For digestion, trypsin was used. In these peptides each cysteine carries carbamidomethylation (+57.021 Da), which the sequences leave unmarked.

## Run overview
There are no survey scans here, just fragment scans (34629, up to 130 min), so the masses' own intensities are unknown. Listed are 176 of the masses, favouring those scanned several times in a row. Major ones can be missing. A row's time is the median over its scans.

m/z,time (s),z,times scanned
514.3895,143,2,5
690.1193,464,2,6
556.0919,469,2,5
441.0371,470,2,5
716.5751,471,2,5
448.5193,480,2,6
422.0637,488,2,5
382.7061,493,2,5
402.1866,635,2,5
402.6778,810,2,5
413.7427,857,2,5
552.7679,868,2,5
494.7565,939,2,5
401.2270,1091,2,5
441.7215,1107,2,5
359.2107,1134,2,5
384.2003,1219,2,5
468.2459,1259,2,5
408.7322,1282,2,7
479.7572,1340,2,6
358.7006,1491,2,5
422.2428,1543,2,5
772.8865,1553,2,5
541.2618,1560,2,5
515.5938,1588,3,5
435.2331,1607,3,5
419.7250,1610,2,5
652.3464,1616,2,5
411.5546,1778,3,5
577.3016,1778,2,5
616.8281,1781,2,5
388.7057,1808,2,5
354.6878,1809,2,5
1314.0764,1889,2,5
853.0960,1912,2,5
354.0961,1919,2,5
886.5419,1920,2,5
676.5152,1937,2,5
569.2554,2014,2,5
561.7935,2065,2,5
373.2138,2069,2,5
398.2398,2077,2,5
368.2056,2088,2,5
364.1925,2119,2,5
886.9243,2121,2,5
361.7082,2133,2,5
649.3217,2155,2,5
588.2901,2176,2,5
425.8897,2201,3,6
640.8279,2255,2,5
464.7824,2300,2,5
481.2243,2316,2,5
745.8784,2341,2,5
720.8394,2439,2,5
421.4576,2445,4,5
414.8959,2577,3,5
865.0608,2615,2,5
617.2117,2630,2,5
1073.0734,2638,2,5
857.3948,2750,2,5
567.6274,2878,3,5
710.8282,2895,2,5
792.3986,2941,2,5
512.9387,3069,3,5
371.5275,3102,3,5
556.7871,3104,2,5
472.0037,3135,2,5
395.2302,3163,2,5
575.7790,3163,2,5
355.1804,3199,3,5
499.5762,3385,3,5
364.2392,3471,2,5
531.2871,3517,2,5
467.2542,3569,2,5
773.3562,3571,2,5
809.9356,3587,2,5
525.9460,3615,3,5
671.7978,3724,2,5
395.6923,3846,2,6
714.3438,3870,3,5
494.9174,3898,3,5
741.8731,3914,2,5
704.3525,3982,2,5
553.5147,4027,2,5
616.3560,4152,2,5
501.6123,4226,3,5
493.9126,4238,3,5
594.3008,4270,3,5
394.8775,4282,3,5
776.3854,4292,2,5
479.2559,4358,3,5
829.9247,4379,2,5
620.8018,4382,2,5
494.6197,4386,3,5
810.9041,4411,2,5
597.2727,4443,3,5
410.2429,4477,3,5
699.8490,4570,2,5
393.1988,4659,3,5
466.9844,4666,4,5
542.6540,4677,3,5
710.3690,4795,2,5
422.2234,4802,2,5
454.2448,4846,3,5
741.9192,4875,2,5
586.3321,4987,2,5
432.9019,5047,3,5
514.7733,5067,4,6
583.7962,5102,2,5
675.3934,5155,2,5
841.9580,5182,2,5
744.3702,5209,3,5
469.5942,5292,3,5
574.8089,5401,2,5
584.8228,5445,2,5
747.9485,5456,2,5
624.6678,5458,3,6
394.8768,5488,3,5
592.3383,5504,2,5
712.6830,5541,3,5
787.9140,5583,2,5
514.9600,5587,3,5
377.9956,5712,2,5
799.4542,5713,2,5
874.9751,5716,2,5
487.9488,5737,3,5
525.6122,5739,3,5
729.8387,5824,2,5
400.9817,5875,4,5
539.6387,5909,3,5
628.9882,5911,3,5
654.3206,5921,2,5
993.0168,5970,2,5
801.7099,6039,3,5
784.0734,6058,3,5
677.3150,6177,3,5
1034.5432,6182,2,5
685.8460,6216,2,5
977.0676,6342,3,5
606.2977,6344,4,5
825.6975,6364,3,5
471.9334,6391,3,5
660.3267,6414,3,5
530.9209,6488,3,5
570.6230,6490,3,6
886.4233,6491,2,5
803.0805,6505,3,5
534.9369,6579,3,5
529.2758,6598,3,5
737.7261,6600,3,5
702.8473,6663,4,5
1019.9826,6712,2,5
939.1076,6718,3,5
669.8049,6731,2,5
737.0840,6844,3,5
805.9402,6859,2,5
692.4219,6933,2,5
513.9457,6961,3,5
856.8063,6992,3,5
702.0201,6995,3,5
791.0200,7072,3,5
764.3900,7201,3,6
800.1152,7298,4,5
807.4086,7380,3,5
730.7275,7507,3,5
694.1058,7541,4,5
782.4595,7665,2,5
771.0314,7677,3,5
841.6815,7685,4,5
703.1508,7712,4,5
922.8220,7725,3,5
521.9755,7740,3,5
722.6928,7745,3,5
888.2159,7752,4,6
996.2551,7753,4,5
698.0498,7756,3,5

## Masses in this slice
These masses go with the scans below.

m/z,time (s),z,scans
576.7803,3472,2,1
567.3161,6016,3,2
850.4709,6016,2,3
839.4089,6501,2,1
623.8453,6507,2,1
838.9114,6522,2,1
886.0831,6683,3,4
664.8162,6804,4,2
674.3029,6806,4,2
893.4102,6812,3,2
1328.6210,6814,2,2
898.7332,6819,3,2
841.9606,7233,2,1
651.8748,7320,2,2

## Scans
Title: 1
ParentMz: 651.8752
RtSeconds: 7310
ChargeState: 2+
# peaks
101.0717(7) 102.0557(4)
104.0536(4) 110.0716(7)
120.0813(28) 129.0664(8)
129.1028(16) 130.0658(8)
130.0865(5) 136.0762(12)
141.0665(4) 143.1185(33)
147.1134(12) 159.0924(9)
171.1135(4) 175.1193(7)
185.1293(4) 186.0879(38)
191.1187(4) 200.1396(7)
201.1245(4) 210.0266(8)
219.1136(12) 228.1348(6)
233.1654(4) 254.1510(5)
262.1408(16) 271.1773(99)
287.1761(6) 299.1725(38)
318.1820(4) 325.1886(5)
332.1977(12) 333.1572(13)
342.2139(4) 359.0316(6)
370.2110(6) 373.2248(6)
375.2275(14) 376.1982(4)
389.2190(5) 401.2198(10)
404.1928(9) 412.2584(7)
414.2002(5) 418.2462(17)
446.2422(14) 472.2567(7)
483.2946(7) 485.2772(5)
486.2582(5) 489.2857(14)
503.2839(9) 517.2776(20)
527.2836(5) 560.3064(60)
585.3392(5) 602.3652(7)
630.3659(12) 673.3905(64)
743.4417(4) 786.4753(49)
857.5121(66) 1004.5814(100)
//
Peaks accounted for: y9 (1004.5814); a4 (271.1773); y8 (857.5121); y6 (673.3905); y5 (560.3064); y7 (786.4753); b4 (299.1725); b3 (186.0879); internal GI-28 (143.1185); Imm-F (120.0813); b6 (517.2776); a5 (418.2462); y2 (262.1408); y1-18 (129.1028); y3 (375.2275); b5 (446.2422); a6 (489.2857); internal IFA (332.1977); internal FA (219.1136); b7 (630.3659); y1 (147.1134); y4 (503.2839); b2 (129.0664); internal ILGQ (412.2584); a2 (101.0717); a7 (602.3652); internal GGI (228.1348); internal GIFA (389.2190); y1-17 (130.0865); y4-18 (485.2772); internal GQLD (414.2002); y4-17 (486.2582); internal GIF (318.1820); internal FA-28 (191.1187); internal GI (171.1135); internal AI (185.1293); b8 (743.4417)
Top candidate: AGGIFAILGQLDK
ID confidence: 0.99

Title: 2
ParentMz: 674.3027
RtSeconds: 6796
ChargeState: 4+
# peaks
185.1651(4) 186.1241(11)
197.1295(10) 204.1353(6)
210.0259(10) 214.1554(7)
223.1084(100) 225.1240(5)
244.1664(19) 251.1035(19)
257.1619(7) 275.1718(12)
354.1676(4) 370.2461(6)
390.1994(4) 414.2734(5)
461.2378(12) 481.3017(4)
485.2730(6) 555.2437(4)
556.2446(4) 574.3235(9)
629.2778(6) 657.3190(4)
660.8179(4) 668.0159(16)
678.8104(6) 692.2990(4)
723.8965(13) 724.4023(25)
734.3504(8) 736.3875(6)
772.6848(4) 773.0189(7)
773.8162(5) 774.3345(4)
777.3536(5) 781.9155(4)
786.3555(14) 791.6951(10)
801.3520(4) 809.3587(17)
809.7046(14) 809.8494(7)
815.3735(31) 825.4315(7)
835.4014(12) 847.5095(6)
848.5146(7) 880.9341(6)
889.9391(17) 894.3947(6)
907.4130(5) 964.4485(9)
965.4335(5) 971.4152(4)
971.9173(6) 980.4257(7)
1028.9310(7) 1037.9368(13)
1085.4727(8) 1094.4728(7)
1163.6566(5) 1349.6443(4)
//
Peaks accounted for: no assignments
Top candidate: unassigned

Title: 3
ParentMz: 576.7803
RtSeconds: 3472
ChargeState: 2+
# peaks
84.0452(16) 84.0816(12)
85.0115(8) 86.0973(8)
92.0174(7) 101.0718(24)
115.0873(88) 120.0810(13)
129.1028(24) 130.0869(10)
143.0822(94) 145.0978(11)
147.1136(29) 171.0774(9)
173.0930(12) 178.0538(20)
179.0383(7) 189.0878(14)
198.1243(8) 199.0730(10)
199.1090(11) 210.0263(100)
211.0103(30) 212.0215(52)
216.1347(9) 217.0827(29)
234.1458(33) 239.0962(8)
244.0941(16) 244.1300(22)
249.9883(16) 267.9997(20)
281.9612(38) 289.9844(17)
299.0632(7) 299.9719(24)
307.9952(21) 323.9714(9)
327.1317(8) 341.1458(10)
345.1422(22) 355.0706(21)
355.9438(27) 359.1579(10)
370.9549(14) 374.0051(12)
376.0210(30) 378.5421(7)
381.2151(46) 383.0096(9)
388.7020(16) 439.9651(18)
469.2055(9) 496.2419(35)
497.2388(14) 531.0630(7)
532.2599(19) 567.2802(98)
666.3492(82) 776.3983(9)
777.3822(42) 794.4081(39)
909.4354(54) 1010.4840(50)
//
Peaks accounted for: y5 (567.2802); b2 (143.0822); a2 (115.0873); y6 (666.3492); y8 (909.4354); y9 (1010.4840); y3 (381.2151); y7-17 (777.3822); y7 (794.4081); y4 (496.2419); y2 (234.1458); internal TD (217.0827); y1 (147.1136); Imm-Q (101.0718); y1-18 (129.1028); b3 (244.1300); internal TDQ (345.1422); y10-18^2+ (532.2599); internal DQ (244.0941); Imm-Q-17 (84.0452); y7-18^2+ (388.7020); internal TD-28 (189.0878); Imm-F (120.0810); Imm-K-17 (84.0816); internal AT (173.0930); internal AT-28 (145.0978); internal TD-18 (199.0730); y1-17 (130.0869); b4-18 (341.1458); b4 (359.1579); y7-18 (776.3983); b5-18 (469.2055); a3 (216.1347); internal TDQ-18 (327.1317)
Top candidate: AATDQVADFSK
ID confidence: 0.99

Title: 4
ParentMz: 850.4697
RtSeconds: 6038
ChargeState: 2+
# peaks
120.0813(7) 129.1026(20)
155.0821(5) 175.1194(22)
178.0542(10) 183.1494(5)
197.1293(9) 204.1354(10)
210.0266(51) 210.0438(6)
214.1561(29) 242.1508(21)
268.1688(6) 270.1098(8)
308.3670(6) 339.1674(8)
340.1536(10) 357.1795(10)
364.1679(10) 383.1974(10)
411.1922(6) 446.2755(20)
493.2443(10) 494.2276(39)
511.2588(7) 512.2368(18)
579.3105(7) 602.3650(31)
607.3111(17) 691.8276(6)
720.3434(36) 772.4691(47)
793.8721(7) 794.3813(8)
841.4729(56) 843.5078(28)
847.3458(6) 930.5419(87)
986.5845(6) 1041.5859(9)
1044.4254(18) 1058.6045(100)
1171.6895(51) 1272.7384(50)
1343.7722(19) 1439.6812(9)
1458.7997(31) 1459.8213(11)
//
Peaks accounted for: y11 (1058.6045); y10 (930.5419); precursor-18^2+ (841.4729); y12 (1171.6895); y13 (1272.7384); y8 (772.4691); y6 (602.3650); y15 (1458.7997); a2 (214.1561); y9 (843.5078); y1 (175.1194); b2 (242.1508); y4 (446.2755); y14 (1343.7722); b5-17 (512.2368); b3-17 (340.1536); b3 (357.1795); y11-17 (1041.5859); b3-18 (339.1674); b5-18 (511.2588); b4-17 (411.1922)
Top candidate: QLDATLQSAGLGVASIR
ID confidence: 0.99

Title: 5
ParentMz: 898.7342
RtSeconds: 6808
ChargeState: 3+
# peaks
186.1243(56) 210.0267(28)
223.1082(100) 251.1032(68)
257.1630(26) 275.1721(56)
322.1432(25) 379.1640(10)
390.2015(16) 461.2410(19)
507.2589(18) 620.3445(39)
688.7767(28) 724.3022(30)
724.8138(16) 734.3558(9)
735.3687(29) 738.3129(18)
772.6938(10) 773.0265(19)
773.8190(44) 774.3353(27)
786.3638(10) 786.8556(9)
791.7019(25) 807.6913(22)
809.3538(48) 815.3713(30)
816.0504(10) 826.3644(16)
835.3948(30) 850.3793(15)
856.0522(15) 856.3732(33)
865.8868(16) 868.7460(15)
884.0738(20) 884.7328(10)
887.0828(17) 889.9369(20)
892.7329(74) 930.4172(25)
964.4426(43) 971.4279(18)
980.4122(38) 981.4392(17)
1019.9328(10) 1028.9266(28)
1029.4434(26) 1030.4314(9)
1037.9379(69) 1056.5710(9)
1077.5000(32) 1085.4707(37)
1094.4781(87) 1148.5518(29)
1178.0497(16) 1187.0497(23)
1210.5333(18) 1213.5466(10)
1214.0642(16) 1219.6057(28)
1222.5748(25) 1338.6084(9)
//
Peaks accounted for: a2 (223.1082); y21^2+ (1094.4781); precursor-18^3+ (892.7329); y20^2+ (1037.9379); b2 (251.1032); internal GK (186.1243); y3 (275.1721); b16^2+ (809.3538); b15^2+ (773.8190); y9 (964.4426); b6 (620.3445); y19^2+ (980.4122); y21-18^2+ (1085.4707); y8 (835.3948); y24^3+ (815.3713); y11 (1148.5518); b7 (735.3687); y12 (1219.6057); y20-18^2+ (1028.9266); b13^2+ (688.7767); y20-17^2+ (1029.4434); y3-18 (257.1630); y24^2+ (1222.5748); b18^2+ (930.4172); b3 (322.1432); y23^2+ (1187.0497); y5 (461.2410); b14^2+ (738.3129); b23^2+ (1210.5333); y19-18^2+ (971.4279); b5 (507.2589); b17^2+ (865.8868); y4 (390.2015); y24-17^2+ (1214.0642); y23-18^2+ (1178.0497); b4 (379.1640); y24-18^2+ (1213.5466); y7 (734.3558)
Top candidate: SYAGKIDGDSESQVAAIETCIADGAK with a calcium ion in place of two protons (+37.947 Da) (unlocalised)
ID confidence: 0.90

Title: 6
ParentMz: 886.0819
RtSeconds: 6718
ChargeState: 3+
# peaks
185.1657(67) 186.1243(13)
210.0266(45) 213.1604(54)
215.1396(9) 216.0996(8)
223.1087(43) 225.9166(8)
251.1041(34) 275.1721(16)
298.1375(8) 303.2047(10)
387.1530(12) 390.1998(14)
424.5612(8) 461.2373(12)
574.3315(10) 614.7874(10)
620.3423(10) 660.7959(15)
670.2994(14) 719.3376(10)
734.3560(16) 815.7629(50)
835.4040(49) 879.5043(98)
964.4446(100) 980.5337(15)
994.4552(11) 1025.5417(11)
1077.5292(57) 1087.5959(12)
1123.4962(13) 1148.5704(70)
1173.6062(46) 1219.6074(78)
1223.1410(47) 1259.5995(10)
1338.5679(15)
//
Compared with scan 5, this peptide measures about 37.96 Da lighter. The peaks in common include scan 5's y3, y4, y5, y7, y8, y9, y11 and y12. Moved by the same mass, divided by the ion's charge: that scan's b14^2+ to 719.3376.
Peaks accounted for: y9 (964.4446); y12 (1219.6074); y11 (1148.5704); y10 (1077.5292); y8 (835.4040); a2 (223.1087); b2 (251.1041); y7 (734.3560); y3 (275.1721); b13-18^2+ (660.7959); y4 (390.1998); internal GK (186.1243); b11 (1123.4962); y5 (461.2373); b10 (994.4552); b6 (620.3423); b14^2+ (719.3376); internal SQ (216.0996)
Top candidate: SYAGKIDGDSESQVAAIETCIADGAK
ID confidence: 0.99

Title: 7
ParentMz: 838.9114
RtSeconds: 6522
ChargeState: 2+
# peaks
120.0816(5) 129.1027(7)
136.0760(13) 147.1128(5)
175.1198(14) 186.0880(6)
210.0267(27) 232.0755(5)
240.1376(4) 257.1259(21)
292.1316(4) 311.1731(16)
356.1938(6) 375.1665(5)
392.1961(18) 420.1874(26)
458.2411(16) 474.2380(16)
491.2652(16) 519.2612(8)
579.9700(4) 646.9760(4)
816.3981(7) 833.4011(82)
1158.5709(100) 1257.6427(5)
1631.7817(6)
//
Peaks accounted for: y10 (1158.5709); y7 (833.4011); b5 (420.1874); b4 (257.1259); a5 (392.1961); y4 (458.2411); a6 (491.2652); y1 (175.1198); Imm-Y (136.0760); b6 (519.2612); b3 (186.0880); Imm-F (120.0816); y11 (1257.6427); internal GAY (292.1316)
Top candidate: AGGAYVPLDPMFPADR
ID confidence: 0.90

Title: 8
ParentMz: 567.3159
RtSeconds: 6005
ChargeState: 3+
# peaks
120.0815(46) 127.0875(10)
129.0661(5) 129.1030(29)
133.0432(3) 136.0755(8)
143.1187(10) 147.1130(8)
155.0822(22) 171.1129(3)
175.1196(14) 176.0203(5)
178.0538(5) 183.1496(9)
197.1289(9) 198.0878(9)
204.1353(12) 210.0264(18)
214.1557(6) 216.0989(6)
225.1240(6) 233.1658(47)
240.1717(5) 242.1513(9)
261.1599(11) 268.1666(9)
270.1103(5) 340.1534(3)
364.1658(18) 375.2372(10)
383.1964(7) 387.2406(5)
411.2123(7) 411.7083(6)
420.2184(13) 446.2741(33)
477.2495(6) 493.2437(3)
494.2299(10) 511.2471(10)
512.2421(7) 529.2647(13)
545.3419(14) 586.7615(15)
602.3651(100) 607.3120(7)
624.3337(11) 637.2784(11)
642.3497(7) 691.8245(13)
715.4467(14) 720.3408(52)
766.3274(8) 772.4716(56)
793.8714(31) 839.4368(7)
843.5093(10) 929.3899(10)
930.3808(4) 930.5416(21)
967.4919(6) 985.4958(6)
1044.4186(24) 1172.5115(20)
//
Same neutral mass as scan 4, at another charge. Recurring here: that scan's b2, y1, y4, y6, y8, y9 and y10.
Peaks accounted for: y6 (602.3651); y8 (772.4716); y4 (446.2741); y10 (930.5416); y1 (175.1196); y7 (715.4467); y5 (545.3419); b5 (529.2647); b6-18 (624.3337); y3 (375.2372); y9 (843.5093); internal SAG-18 (198.0878); b2 (242.1513); b5-17 (512.2421); b6 (642.3497); b8-18 (839.4368); internal SAG (216.0989); a2 (214.1557); b10-18 (967.4919); b10 (985.4958); b2-17 (225.1240); b3-17 (340.1534)
Top candidate: QLDATLQSAGLGVASIR
ID confidence: 0.99
Looks chimeric with: IFGPIKDYECLCGK, 3+, precursor 567.28. Ions: y1 (147.1130); y2 (204.1353); b2 (261.1599); y3 (364.1658); y4 (477.2495); y5 (637.2784); y6 (766.3274); y7 (929.3899); y8 (1044.4186); y9 (1172.5115)

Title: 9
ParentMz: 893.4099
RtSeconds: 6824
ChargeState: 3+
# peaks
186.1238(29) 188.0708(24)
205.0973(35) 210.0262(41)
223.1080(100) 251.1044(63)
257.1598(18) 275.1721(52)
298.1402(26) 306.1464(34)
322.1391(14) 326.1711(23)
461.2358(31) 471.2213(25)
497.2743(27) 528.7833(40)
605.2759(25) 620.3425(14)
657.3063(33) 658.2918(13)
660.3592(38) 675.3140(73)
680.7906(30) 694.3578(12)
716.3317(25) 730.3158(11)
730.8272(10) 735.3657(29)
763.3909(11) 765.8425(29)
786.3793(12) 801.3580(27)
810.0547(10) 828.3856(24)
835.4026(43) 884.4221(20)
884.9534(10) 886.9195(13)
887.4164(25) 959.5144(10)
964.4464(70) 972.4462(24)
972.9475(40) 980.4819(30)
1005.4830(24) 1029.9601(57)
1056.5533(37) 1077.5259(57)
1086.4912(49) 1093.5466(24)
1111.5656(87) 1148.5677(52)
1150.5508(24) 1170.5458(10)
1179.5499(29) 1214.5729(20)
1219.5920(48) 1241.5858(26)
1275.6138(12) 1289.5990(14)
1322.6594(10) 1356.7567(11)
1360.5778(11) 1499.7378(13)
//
Against scan 6, this peptide measures about 21.98 Da heavier. Shared peaks include scan 6's b6, y3, y5, y8, y9, y10, y11 and y12. Moved by the same mass, divided by the ion's charge: that scan's b14^2+ to 730.3158.
Peaks accounted for: a2 (223.1080); y9 (964.4464); b2 (251.1044); y20^2+ (1029.9601); y10 (1077.5259); y11 (1148.5677); y3 (275.1721); y21^2+ (1086.4912); y12 (1219.5920); y8 (835.4026); b19^2+ (972.9475); y5 (461.2358); b13^2+ (680.7906); b15^2+ (765.8425); b7 (735.3657); internal GK (186.1238); b16^2+ (801.3580); y7-18 (716.3317); precursor-18^3+ (887.4164); y22^2+ (1150.5508); y19^2+ (972.4462); y24^2+ (1214.5729); y3-18 (257.1598); b6 (620.3425); b3 (322.1391); b14^2+ (730.3158); b13 (1360.5778); y24^3+ (810.0547); y23-17^2+ (1170.5458)
Top candidate: SYAGKIDGDSESQVAAIETCIADGAK with a sodium ion in place of a proton (+21.982 Da) (unlocalised)
ID confidence: 0.90

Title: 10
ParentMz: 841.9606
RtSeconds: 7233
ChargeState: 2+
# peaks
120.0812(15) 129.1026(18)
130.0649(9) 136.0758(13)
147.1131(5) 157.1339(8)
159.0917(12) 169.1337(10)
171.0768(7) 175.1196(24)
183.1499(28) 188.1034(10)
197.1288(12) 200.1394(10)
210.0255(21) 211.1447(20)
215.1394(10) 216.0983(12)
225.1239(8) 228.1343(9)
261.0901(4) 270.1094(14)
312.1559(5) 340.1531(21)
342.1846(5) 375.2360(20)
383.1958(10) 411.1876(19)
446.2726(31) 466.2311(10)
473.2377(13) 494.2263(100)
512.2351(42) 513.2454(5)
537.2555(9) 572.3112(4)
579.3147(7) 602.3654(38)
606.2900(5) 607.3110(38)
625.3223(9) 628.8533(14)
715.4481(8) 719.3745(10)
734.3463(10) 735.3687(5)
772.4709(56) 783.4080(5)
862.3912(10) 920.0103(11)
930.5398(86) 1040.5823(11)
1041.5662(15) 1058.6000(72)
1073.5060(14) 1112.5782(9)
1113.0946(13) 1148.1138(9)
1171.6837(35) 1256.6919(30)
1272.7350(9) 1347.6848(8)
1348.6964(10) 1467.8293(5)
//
Relative to scan 4, the neutral mass is about 17.02 Da lighter. The peaks in common include scan 4's y1, y4, y6, y8, y10, y11, y12 and y13. Moved by the same mass: that scan's b3 to 340.1531.
Peaks accounted for: b5-18 (494.2263); y10 (930.5398); y11 (1058.6000); y8 (772.4709); b5 (512.2351); y6 (602.3654); b6-18 (607.3110); y12 (1171.6837); y4 (446.2726); y1 (175.1196); b3 (340.1531); y3 (375.2360); b4 (411.1876); y11-17 (1041.5662); a2 (197.1288); internal QS (216.0983); y11-18 (1040.5823); internal TL (215.1394); a4 (383.1958); internal QS-28 (188.1034); internal GLG (228.1343); b6 (625.3223); y13 (1272.7350); y7 (715.4481); b2 (225.1239); a3 (312.1559); b7-18 (735.3687)
Top candidate: (-17.03)-QLDATLQSAGLGVASIR
ID confidence: 0.99

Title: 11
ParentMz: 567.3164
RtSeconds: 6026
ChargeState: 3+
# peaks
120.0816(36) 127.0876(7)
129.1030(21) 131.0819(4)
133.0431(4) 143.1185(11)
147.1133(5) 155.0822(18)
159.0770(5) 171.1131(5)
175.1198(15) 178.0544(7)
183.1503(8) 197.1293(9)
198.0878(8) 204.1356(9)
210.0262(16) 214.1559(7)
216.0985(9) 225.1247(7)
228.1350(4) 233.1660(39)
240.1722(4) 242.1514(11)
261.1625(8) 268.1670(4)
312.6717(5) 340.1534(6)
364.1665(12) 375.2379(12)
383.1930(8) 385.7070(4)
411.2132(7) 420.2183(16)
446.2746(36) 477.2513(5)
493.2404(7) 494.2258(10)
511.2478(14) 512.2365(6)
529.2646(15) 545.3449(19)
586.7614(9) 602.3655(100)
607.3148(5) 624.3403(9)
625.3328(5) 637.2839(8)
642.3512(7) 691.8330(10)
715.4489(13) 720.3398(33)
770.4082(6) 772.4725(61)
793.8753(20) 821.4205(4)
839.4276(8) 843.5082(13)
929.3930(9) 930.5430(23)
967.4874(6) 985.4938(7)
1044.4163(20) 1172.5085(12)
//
Same precursor as scan 8 and at about the same time. Shared peaks include that scan's y3, y4, y5, y6, y7, y8, y9 and y10.
Peaks accounted for: y6 (602.3655); y8 (772.4725); y4 (446.2746); y10 (930.5430); y5 (545.3449); y1 (175.1198); b5 (529.2646); y7 (715.4489); y9 (843.5082); y3 (375.2379); internal GL-28 (143.1185); b2 (242.1514); internal QS (216.0985); b6-18 (624.3403); internal QS-18 (198.0878); b8-18 (839.4276); a2 (214.1559); b6 (642.3512); b10 (985.4938); b2-17 (225.1247); b5-17 (512.2365); b3-17 (340.1534); b10-18 (967.4874); b7 (770.4082); internal SA (159.0770); internal GL (171.1131); internal GLG (228.1350); internal SA-28 (131.0819)
Top candidate: QLDATLQSAGLGVASIR
ID confidence: 0.99
Looks chimeric with: IFGPIKDYECLCGK, 3+, precursor 567.28. Ions: y1 (147.1133); y2 (204.1356); b2 (261.1625); y3 (364.1665); y4 (477.2513); y5 (637.2839); y7 (929.3930); y8 (1044.4163); y9 (1172.5085)

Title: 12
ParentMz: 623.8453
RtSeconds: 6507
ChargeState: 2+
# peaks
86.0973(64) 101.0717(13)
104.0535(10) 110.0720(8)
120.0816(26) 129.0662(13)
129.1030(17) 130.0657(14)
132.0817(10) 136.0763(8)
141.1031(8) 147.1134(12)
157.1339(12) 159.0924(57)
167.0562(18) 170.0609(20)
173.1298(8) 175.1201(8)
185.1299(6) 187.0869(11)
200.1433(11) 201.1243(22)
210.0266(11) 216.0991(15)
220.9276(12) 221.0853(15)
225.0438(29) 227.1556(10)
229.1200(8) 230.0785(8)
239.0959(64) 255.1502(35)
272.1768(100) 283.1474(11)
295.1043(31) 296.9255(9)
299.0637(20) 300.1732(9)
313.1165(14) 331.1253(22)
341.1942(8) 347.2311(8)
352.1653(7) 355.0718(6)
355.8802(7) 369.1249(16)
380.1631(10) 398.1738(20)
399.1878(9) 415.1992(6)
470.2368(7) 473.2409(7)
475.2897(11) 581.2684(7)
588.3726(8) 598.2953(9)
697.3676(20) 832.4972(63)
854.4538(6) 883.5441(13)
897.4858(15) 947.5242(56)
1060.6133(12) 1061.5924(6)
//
Peaks accounted for: a2 (272.1768); Imm-L/I (86.0973); y7 (832.4972); Imm-W (159.0924); y8 (947.5242); Imm-F (120.0816); y1-18 (129.1030); Imm-Q (101.0717); y1 (147.1134); y9 (1060.6133); y4 (475.2897); b2 (300.1732); y5 (588.3726); y3 (347.2311); internal IDPF (473.2409); b3 (415.1992)
Top candidate: WIDPFLQTVK
ID confidence: 0.99

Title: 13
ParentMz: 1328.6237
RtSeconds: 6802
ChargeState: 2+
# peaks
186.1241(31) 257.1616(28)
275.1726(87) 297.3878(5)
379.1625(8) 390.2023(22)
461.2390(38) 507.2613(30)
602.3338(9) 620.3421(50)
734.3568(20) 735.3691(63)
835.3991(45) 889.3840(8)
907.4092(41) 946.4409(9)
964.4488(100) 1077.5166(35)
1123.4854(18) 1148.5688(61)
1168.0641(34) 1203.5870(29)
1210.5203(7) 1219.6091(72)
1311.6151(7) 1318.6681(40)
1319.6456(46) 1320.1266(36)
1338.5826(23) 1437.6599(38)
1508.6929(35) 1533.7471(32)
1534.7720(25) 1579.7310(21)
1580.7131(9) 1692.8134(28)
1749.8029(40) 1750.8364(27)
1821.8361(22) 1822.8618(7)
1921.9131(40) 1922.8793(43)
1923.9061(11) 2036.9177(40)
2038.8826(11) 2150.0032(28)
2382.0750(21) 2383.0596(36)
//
Same neutral mass as scan 6, in a different charge state. Recurring here: that scan's y4, y5, y7, y8, y9, y10, y11 and y12.
Peaks accounted for: y9 (964.4488); y3 (275.1726); y12 (1219.6091); b7 (735.3691); y11 (1148.5688); b6 (620.3421); y8 (835.3991); b19 (1922.8793); b9 (907.4092); y20 (2036.9177); y13 (1318.6681); y17 (1749.8029); y19 (1921.9131); y5 (461.2390); b14 (1437.6599); b23 isotope (2383.0596); precursor-17^2+ (1320.1266); y10 (1077.5166); b15 (1508.6929); y23^2+ (1168.0641); y15 (1533.7471); internal GK (186.1241); b5 (507.2613); y24^2+ (1203.5870); y3-18 (257.1616); y21 (2150.0032); b17 (1692.8134); b13 (1338.5826); y4 (390.2023); b18 (1821.8361); b16 (1579.7310); b23 (2382.0750); y7 (734.3568); b11 (1123.4854); b6-18 (602.3338); y9-18 (946.4409); b4 (379.1625); b12 (1210.5203)
Top candidate: SYAGKIDGDSESQVAAIETCIADGAK
ID confidence: 0.99

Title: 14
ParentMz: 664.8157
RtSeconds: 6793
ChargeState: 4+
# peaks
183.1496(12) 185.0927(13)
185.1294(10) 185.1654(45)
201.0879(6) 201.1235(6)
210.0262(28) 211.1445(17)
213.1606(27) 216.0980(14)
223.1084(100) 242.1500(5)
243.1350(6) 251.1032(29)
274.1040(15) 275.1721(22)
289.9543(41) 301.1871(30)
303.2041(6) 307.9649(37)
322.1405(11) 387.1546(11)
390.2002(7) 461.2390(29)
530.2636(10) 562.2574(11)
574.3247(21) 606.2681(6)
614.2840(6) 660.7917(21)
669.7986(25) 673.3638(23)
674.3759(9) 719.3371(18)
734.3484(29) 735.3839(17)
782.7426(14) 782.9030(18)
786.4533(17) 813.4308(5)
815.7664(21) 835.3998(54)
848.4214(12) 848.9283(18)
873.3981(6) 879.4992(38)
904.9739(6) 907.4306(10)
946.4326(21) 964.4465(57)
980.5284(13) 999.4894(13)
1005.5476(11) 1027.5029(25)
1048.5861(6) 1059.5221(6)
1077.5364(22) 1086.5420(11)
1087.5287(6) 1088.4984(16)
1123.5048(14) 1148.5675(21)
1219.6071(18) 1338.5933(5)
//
The same neutral mass as scan 13, at another charge and at about the same time. Shared peaks include scan 13's y4, y5, y7, y8, y9, y10, y11 and y12.
Peaks accounted for: a2 (223.1084); y9 (964.4465); y8 (835.3998); b2 (251.1032); y5 (461.2390); y7 (734.3484); b13^2+ (669.7986); y10 (1077.5364); y3 (275.1721); b13-18^2+ (660.7917); y11 (1148.5675); y6 (574.3247); y9-18 (946.4326); b14^2+ (719.3371); y12 (1219.6071); b7 (735.3839); b11 (1123.5048); internal SQ (216.0980); b11^2+ (562.2574); b3 (322.1405); b9 (907.4306); y10-18^2+ (530.2636); internal AI (185.1294); y4 (390.2002); internal IE (243.1350); y2-17 (201.1235); y10-18 (1059.5221); internal VAA (242.1500); b13 (1338.5933)
Top candidate: SYAGKIDGDSESQVAAIETCIADGAK
ID confidence: 0.99

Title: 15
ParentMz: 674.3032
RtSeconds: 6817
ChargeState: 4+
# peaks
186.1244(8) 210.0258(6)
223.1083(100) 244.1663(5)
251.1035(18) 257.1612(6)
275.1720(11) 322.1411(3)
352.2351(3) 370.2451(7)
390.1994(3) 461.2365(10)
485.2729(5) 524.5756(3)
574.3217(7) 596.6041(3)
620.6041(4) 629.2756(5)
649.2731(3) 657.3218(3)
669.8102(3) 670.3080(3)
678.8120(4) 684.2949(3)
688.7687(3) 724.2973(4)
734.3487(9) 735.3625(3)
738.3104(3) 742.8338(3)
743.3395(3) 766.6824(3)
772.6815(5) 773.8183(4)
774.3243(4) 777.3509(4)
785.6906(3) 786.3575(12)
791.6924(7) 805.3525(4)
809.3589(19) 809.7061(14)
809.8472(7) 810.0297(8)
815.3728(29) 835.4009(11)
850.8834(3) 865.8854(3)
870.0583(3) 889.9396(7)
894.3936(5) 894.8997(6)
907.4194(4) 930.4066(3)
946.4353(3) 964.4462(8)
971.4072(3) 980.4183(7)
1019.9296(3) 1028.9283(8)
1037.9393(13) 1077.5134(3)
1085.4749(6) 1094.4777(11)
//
Same neutral mass and time as scan 5, whose y5, y7, y8, y9, y19^2+, y20^2+, y21^2+ and y24^3+ are here too. So this is probably the same peptide, though this scan can't settle it alone.
Peaks accounted for: no assignments
Top candidate: unidentified

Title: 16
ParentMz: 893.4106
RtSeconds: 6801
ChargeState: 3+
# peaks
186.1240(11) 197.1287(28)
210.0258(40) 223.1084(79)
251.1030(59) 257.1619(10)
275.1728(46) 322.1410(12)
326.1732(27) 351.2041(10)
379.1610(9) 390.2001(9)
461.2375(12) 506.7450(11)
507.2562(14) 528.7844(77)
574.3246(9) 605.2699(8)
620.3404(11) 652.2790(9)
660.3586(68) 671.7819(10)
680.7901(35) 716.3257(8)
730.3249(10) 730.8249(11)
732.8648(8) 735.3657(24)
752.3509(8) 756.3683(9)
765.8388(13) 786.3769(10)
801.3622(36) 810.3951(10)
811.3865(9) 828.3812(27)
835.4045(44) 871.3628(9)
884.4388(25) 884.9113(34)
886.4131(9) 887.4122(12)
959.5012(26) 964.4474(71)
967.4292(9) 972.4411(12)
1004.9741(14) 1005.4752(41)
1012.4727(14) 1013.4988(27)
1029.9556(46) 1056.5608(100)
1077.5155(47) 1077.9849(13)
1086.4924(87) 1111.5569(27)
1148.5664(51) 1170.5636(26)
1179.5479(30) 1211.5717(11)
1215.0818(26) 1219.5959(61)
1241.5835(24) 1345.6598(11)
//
Same precursor as scan 9 and at about the same time. The peaks in common include scan 9's y8, y9, y10, y11, y12, y19^2+, y20^2+ and y21^2+.
Peaks accounted for: y21^2+ (1086.4924); a2 (223.1084); y9 (964.4474); y12 (1219.5959); b2 (251.1030); y11 (1148.5664); y10 (1077.5155); y3 (275.1728); y20^2+ (1029.9556); y8 (835.4045); b16^2+ (801.3622); b13^2+ (680.7901); b7 (735.3657); b5 (507.2562); y21-17^2+ (1077.9849); b15^2+ (765.8388); y5 (461.2375); b3 (322.1410); y19^2+ (972.4411); precursor-18^3+ (887.4122); b6 (620.3404); internal GK (186.1240); b14^2+ isotope (730.8249); b13-18^2+ (671.7819); y3-18 (257.1619); b14^2+ (730.3249); y23^3+ (786.3769); y17^2+ (886.4131); b4 (379.1610); y4 (390.2001); y6 (574.3246)
Top candidate: SYAGKIDGDSESQVAAIETCIADGAK and a sodium ion in place of a proton (+21.982 Da), position not fixed by the fragments
ID confidence: 0.90

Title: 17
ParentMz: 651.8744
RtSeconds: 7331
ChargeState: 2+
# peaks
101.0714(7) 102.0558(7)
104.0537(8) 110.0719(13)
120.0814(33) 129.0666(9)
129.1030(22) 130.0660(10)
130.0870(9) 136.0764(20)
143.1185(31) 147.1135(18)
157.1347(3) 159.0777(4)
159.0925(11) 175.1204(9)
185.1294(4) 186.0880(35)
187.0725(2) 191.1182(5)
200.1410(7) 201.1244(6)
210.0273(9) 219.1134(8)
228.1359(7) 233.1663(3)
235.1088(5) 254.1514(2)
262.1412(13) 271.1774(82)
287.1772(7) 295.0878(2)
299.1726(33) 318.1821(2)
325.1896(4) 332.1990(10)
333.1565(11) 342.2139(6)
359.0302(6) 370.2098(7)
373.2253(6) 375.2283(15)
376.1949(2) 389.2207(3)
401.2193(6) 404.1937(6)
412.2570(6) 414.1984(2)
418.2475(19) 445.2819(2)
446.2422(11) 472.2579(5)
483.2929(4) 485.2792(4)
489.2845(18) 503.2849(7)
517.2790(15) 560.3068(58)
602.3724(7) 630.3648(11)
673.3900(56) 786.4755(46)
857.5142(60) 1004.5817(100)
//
The same precursor as scan 1 and at about the same time. The peaks in common include scan 1's y2, y3, y4, y5, y6, y7, y8 and y9.
Peaks accounted for: y9 (1004.5817); a4 (271.1774); y8 (857.5142); y5 (560.3068); y6 (673.3900); y7 (786.4755); b3 (186.0880); Imm-F (120.0814); b4 (299.1726); y1-18 (129.1030); a5 (418.2475); y1 (147.1135); a6 (489.2845); b6 (517.2790); y3 (375.2283); y2 (262.1412); b5 (446.2422); b7 (630.3648); internal IFA (332.1990); y1-17 (130.0870); b2 (129.0666); internal FA (219.1134); a2 (101.0714); internal GGI (228.1359); a7 (602.3724); y4 (503.2849); internal ILGQ (412.2570); internal FA-28 (191.1182); y4-18 (485.2792); internal AI (185.1294); internal AI-28 (157.1347); internal GIFA (389.2207); internal IFAI (445.2819); internal GQLD (414.1984); internal GIF (318.1821)
Top candidate: AGGIFAILGQLDK
ID confidence: 0.99

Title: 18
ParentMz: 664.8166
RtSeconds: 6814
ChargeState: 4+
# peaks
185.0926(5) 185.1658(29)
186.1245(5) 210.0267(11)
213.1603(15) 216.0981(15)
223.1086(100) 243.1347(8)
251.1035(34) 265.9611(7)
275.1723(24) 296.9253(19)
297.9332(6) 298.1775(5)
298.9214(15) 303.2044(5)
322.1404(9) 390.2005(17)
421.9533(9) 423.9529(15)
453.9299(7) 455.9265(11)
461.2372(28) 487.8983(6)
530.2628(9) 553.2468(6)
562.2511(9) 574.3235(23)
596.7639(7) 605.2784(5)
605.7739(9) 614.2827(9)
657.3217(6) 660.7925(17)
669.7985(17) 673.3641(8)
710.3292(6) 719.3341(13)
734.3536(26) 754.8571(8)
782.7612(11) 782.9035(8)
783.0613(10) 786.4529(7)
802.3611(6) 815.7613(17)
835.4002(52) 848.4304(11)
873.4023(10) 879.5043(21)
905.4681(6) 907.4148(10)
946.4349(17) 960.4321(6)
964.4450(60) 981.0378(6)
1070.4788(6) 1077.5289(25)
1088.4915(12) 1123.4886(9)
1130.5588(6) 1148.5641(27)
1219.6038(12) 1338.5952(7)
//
The same precursor as scan 14 and at about the same time. Shared peaks include scan 14's y5, y6, y7, y8, y9, y10, y11 and y12.
Peaks accounted for: a2 (223.1086); y9 (964.4450); y8 (835.4002); b2 (251.1035); y5 (461.2372); y11 (1148.5641); y7 (734.3536); y10 (1077.5289); y3 (275.1723); y6 (574.3235); b13^2+ (669.7985); y9-18 (946.4349); y4 (390.2005); b13-18^2+ (660.7925); internal SQ (216.0981); b14^2+ (719.3341); y12 (1219.6038); b9 (907.4148); b11 (1123.4886); b3 (322.1404); b12^2+ (605.7739); y10-18^2+ (530.2628); b11^2+ (562.2511); internal IE (243.1347); b15^2+ (754.8571); b13 (1338.5952); b12-18^2+ (596.7639); y11-18 (1130.5588); b14-18^2+ (710.3292); b11-18^2+ (553.2468); internal GK (186.1245)
Top candidate: SYAGKIDGDSESQVAAIETCIADGAK
ID confidence: 0.99

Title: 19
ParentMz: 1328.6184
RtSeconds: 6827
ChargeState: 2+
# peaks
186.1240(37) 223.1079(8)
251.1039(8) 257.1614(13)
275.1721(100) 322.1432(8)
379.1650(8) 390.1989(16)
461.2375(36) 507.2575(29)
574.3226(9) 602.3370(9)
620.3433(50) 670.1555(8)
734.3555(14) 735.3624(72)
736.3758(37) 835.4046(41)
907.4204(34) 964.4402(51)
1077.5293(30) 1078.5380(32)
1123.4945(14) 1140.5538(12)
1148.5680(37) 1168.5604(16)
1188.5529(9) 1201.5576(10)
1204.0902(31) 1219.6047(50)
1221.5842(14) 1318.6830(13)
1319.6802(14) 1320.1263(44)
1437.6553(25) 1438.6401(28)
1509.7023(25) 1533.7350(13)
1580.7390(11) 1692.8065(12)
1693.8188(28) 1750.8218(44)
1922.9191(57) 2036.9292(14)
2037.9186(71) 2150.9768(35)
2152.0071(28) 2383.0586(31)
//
Same neutral mass as scan 6, in a different charge state, but 2 min later. Shared peaks include scan 6's y4, y5, y7, y8, y9, y10, y11 and y12.
Peaks accounted for: y3 (275.1721); b7 (735.3624); b19 (1922.9191); y9 (964.4402); y12 (1219.6047); b6 (620.3433); precursor-17^2+ (1320.1263); y8 (835.4046); internal GK (186.1240); y11 (1148.5680); y5 (461.2375); b9 (907.4204); y10 isotope (1078.5380); y10 (1077.5293); b5 (507.2575); b14 (1437.6553); y4 (390.1989); b11 (1123.4945); y13 isotope (1319.6802); y7 (734.3555); y20 (2036.9292); y3-18 (257.1614); y13 (1318.6830); b17 (1692.8065); y6 (574.3226); b6-18 (602.3370); b2 (251.1039); b3 (322.1432); b4 (379.1650); a2 (223.1079)
Top candidate: SYAGKIDGDSESQVAAIETCIADGAK
ID confidence: 0.99

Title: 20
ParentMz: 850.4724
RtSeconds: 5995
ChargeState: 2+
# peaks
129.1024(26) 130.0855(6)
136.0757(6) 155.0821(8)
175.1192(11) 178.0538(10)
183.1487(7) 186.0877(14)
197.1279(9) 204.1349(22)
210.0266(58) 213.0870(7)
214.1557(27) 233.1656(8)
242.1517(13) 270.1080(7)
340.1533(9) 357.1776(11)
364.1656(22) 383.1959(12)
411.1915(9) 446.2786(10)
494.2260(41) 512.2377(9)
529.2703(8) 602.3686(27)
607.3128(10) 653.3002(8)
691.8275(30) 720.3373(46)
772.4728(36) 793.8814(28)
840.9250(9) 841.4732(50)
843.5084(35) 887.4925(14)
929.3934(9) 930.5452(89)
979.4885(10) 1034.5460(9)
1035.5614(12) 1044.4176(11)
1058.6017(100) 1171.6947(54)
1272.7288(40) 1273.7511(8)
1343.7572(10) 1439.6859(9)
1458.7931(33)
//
The same neutral mass as scan 11, at another charge. Recurring here: that scan's b2, b5, y1, y4, y6, y8, y9 and y10.
Peaks accounted for: y11 (1058.6017); y10 (930.5452); y12 (1171.6947); precursor-18^2+ (841.4732); y13 (1272.7288); y8 (772.4728); y9 (843.5084); y15 (1458.7931); y6 (602.3686); a2 (214.1557); b2 (242.1517); b3 (357.1776); y1 (175.1192); y14 (1343.7572); y4 (446.2786); b3-17 (340.1533); b5-17 (512.2377); b4-17 (411.1915); b5 (529.2703)
Top candidate: QLDATLQSAGLGVASIR
ID confidence: 0.99

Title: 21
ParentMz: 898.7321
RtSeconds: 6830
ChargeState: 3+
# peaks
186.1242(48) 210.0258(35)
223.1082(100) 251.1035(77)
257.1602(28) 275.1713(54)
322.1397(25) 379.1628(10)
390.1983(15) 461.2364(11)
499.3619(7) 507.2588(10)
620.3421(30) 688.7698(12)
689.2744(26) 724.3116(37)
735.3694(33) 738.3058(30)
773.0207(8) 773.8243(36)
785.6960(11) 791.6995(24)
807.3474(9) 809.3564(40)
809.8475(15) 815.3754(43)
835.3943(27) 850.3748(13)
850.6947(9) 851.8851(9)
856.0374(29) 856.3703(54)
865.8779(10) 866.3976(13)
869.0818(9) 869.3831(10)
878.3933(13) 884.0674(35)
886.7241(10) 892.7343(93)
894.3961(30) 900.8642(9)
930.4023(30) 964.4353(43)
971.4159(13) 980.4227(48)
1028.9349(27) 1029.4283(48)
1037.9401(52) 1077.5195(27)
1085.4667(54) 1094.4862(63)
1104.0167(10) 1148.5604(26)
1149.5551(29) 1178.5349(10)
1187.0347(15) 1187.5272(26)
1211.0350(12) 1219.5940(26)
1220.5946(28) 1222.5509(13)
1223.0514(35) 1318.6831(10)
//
The same precursor as scan 5 and at about the same time. Recurring here: that scan's y11, y12, y19^2+, y20^2+, y21^2+, y23^2+, y24^2+ and y24^3+.
Peaks accounted for: a2 (223.1082); precursor-18^3+ (892.7343); b2 (251.1035); y21^2+ (1094.4862); y3 (275.1713); y21-18^2+ (1085.4667); y20^2+ (1037.9401); internal GK (186.1242); y19^2+ (980.4227); y20-17^2+ (1029.4283); y24^3+ (815.3754); y9 (964.4353); b15^2+ (773.8243); y24^2+ isotope (1223.0514); b7 (735.3694); b6 (620.3421); b14^2+ (738.3058); y17^2+ (894.3961); b18^2+ (930.4023); y11 isotope (1149.5551); y3-18 (257.1602); y12 isotope (1220.5946); y10 (1077.5195); y20-18^2+ (1028.9349); y8 (835.3943); y12 (1219.5940); y23^2+ isotope (1187.5272); y11 (1148.5604); b3 (322.1397); y23^2+ (1187.0347); y4 (390.1983); y19-18^2+ (971.4159); y24^2+ (1222.5509); b13^2+ (688.7698); y5 (461.2364); b17^2+ (865.8779); y23-17^2+ (1178.5349); b4 (379.1628); y13 (1318.6831); b5 (507.2588)
Top candidate: SYAGKIDGDSESQVAAIETCIADGAK plus a calcium ion in place of two protons (+37.947 Da), site not determined
ID confidence: 0.90

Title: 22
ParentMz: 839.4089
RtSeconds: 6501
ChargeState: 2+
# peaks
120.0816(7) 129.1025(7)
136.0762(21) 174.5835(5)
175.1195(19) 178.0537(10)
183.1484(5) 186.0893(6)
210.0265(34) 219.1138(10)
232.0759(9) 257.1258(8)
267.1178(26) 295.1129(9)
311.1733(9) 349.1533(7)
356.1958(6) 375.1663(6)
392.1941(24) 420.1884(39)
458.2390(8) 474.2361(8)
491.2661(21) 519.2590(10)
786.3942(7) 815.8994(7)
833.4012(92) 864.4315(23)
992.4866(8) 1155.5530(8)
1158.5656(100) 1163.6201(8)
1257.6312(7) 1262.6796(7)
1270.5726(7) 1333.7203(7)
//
Peaks accounted for: y10 (1158.5656); y7 (833.4012); b5 (420.1884); a5 (392.1941); a6 (491.2661); Imm-Y (136.0762); y1 (175.1195); b6 (519.2590); b4 (257.1258); y4 (458.2390); internal GGAY (349.1533); y11 (1257.6312); Imm-F (120.0816); b3 (186.0893)
Top candidate: AGGAYVPLDPMFPADR via the M+1 peak
ID confidence: 0.90

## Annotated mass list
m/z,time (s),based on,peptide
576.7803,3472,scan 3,AATDQVADFSK
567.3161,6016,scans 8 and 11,QLDATLQSAGLGVASIR
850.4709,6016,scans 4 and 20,QLDATLQSAGLGVASIR
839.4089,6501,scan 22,AGGAYVPLDPMFPADR via the M+1 peak
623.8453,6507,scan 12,WIDPFLQTVK
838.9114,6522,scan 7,AGGAYVPLDPMFPADR
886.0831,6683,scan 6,SYAGKIDGDSESQVAAIETCIADGAK
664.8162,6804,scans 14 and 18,SYAGKIDGDSESQVAAIETCIADGAK
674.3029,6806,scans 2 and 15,unassigned
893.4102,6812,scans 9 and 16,"SYAGKIDGDSESQVAAIETCIADGAK and a sodium ion in place of a proton (+21.982 Da), position not fixed by the fragments"
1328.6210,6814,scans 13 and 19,SYAGKIDGDSESQVAAIETCIADGAK
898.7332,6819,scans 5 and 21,"SYAGKIDGDSESQVAAIETCIADGAK and a calcium ion in place of two protons (+37.947 Da), position not fixed by the fragments"
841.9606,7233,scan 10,(-17.03)-QLDATLQSAGLGVASIR
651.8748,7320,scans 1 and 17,AGGIFAILGQLDK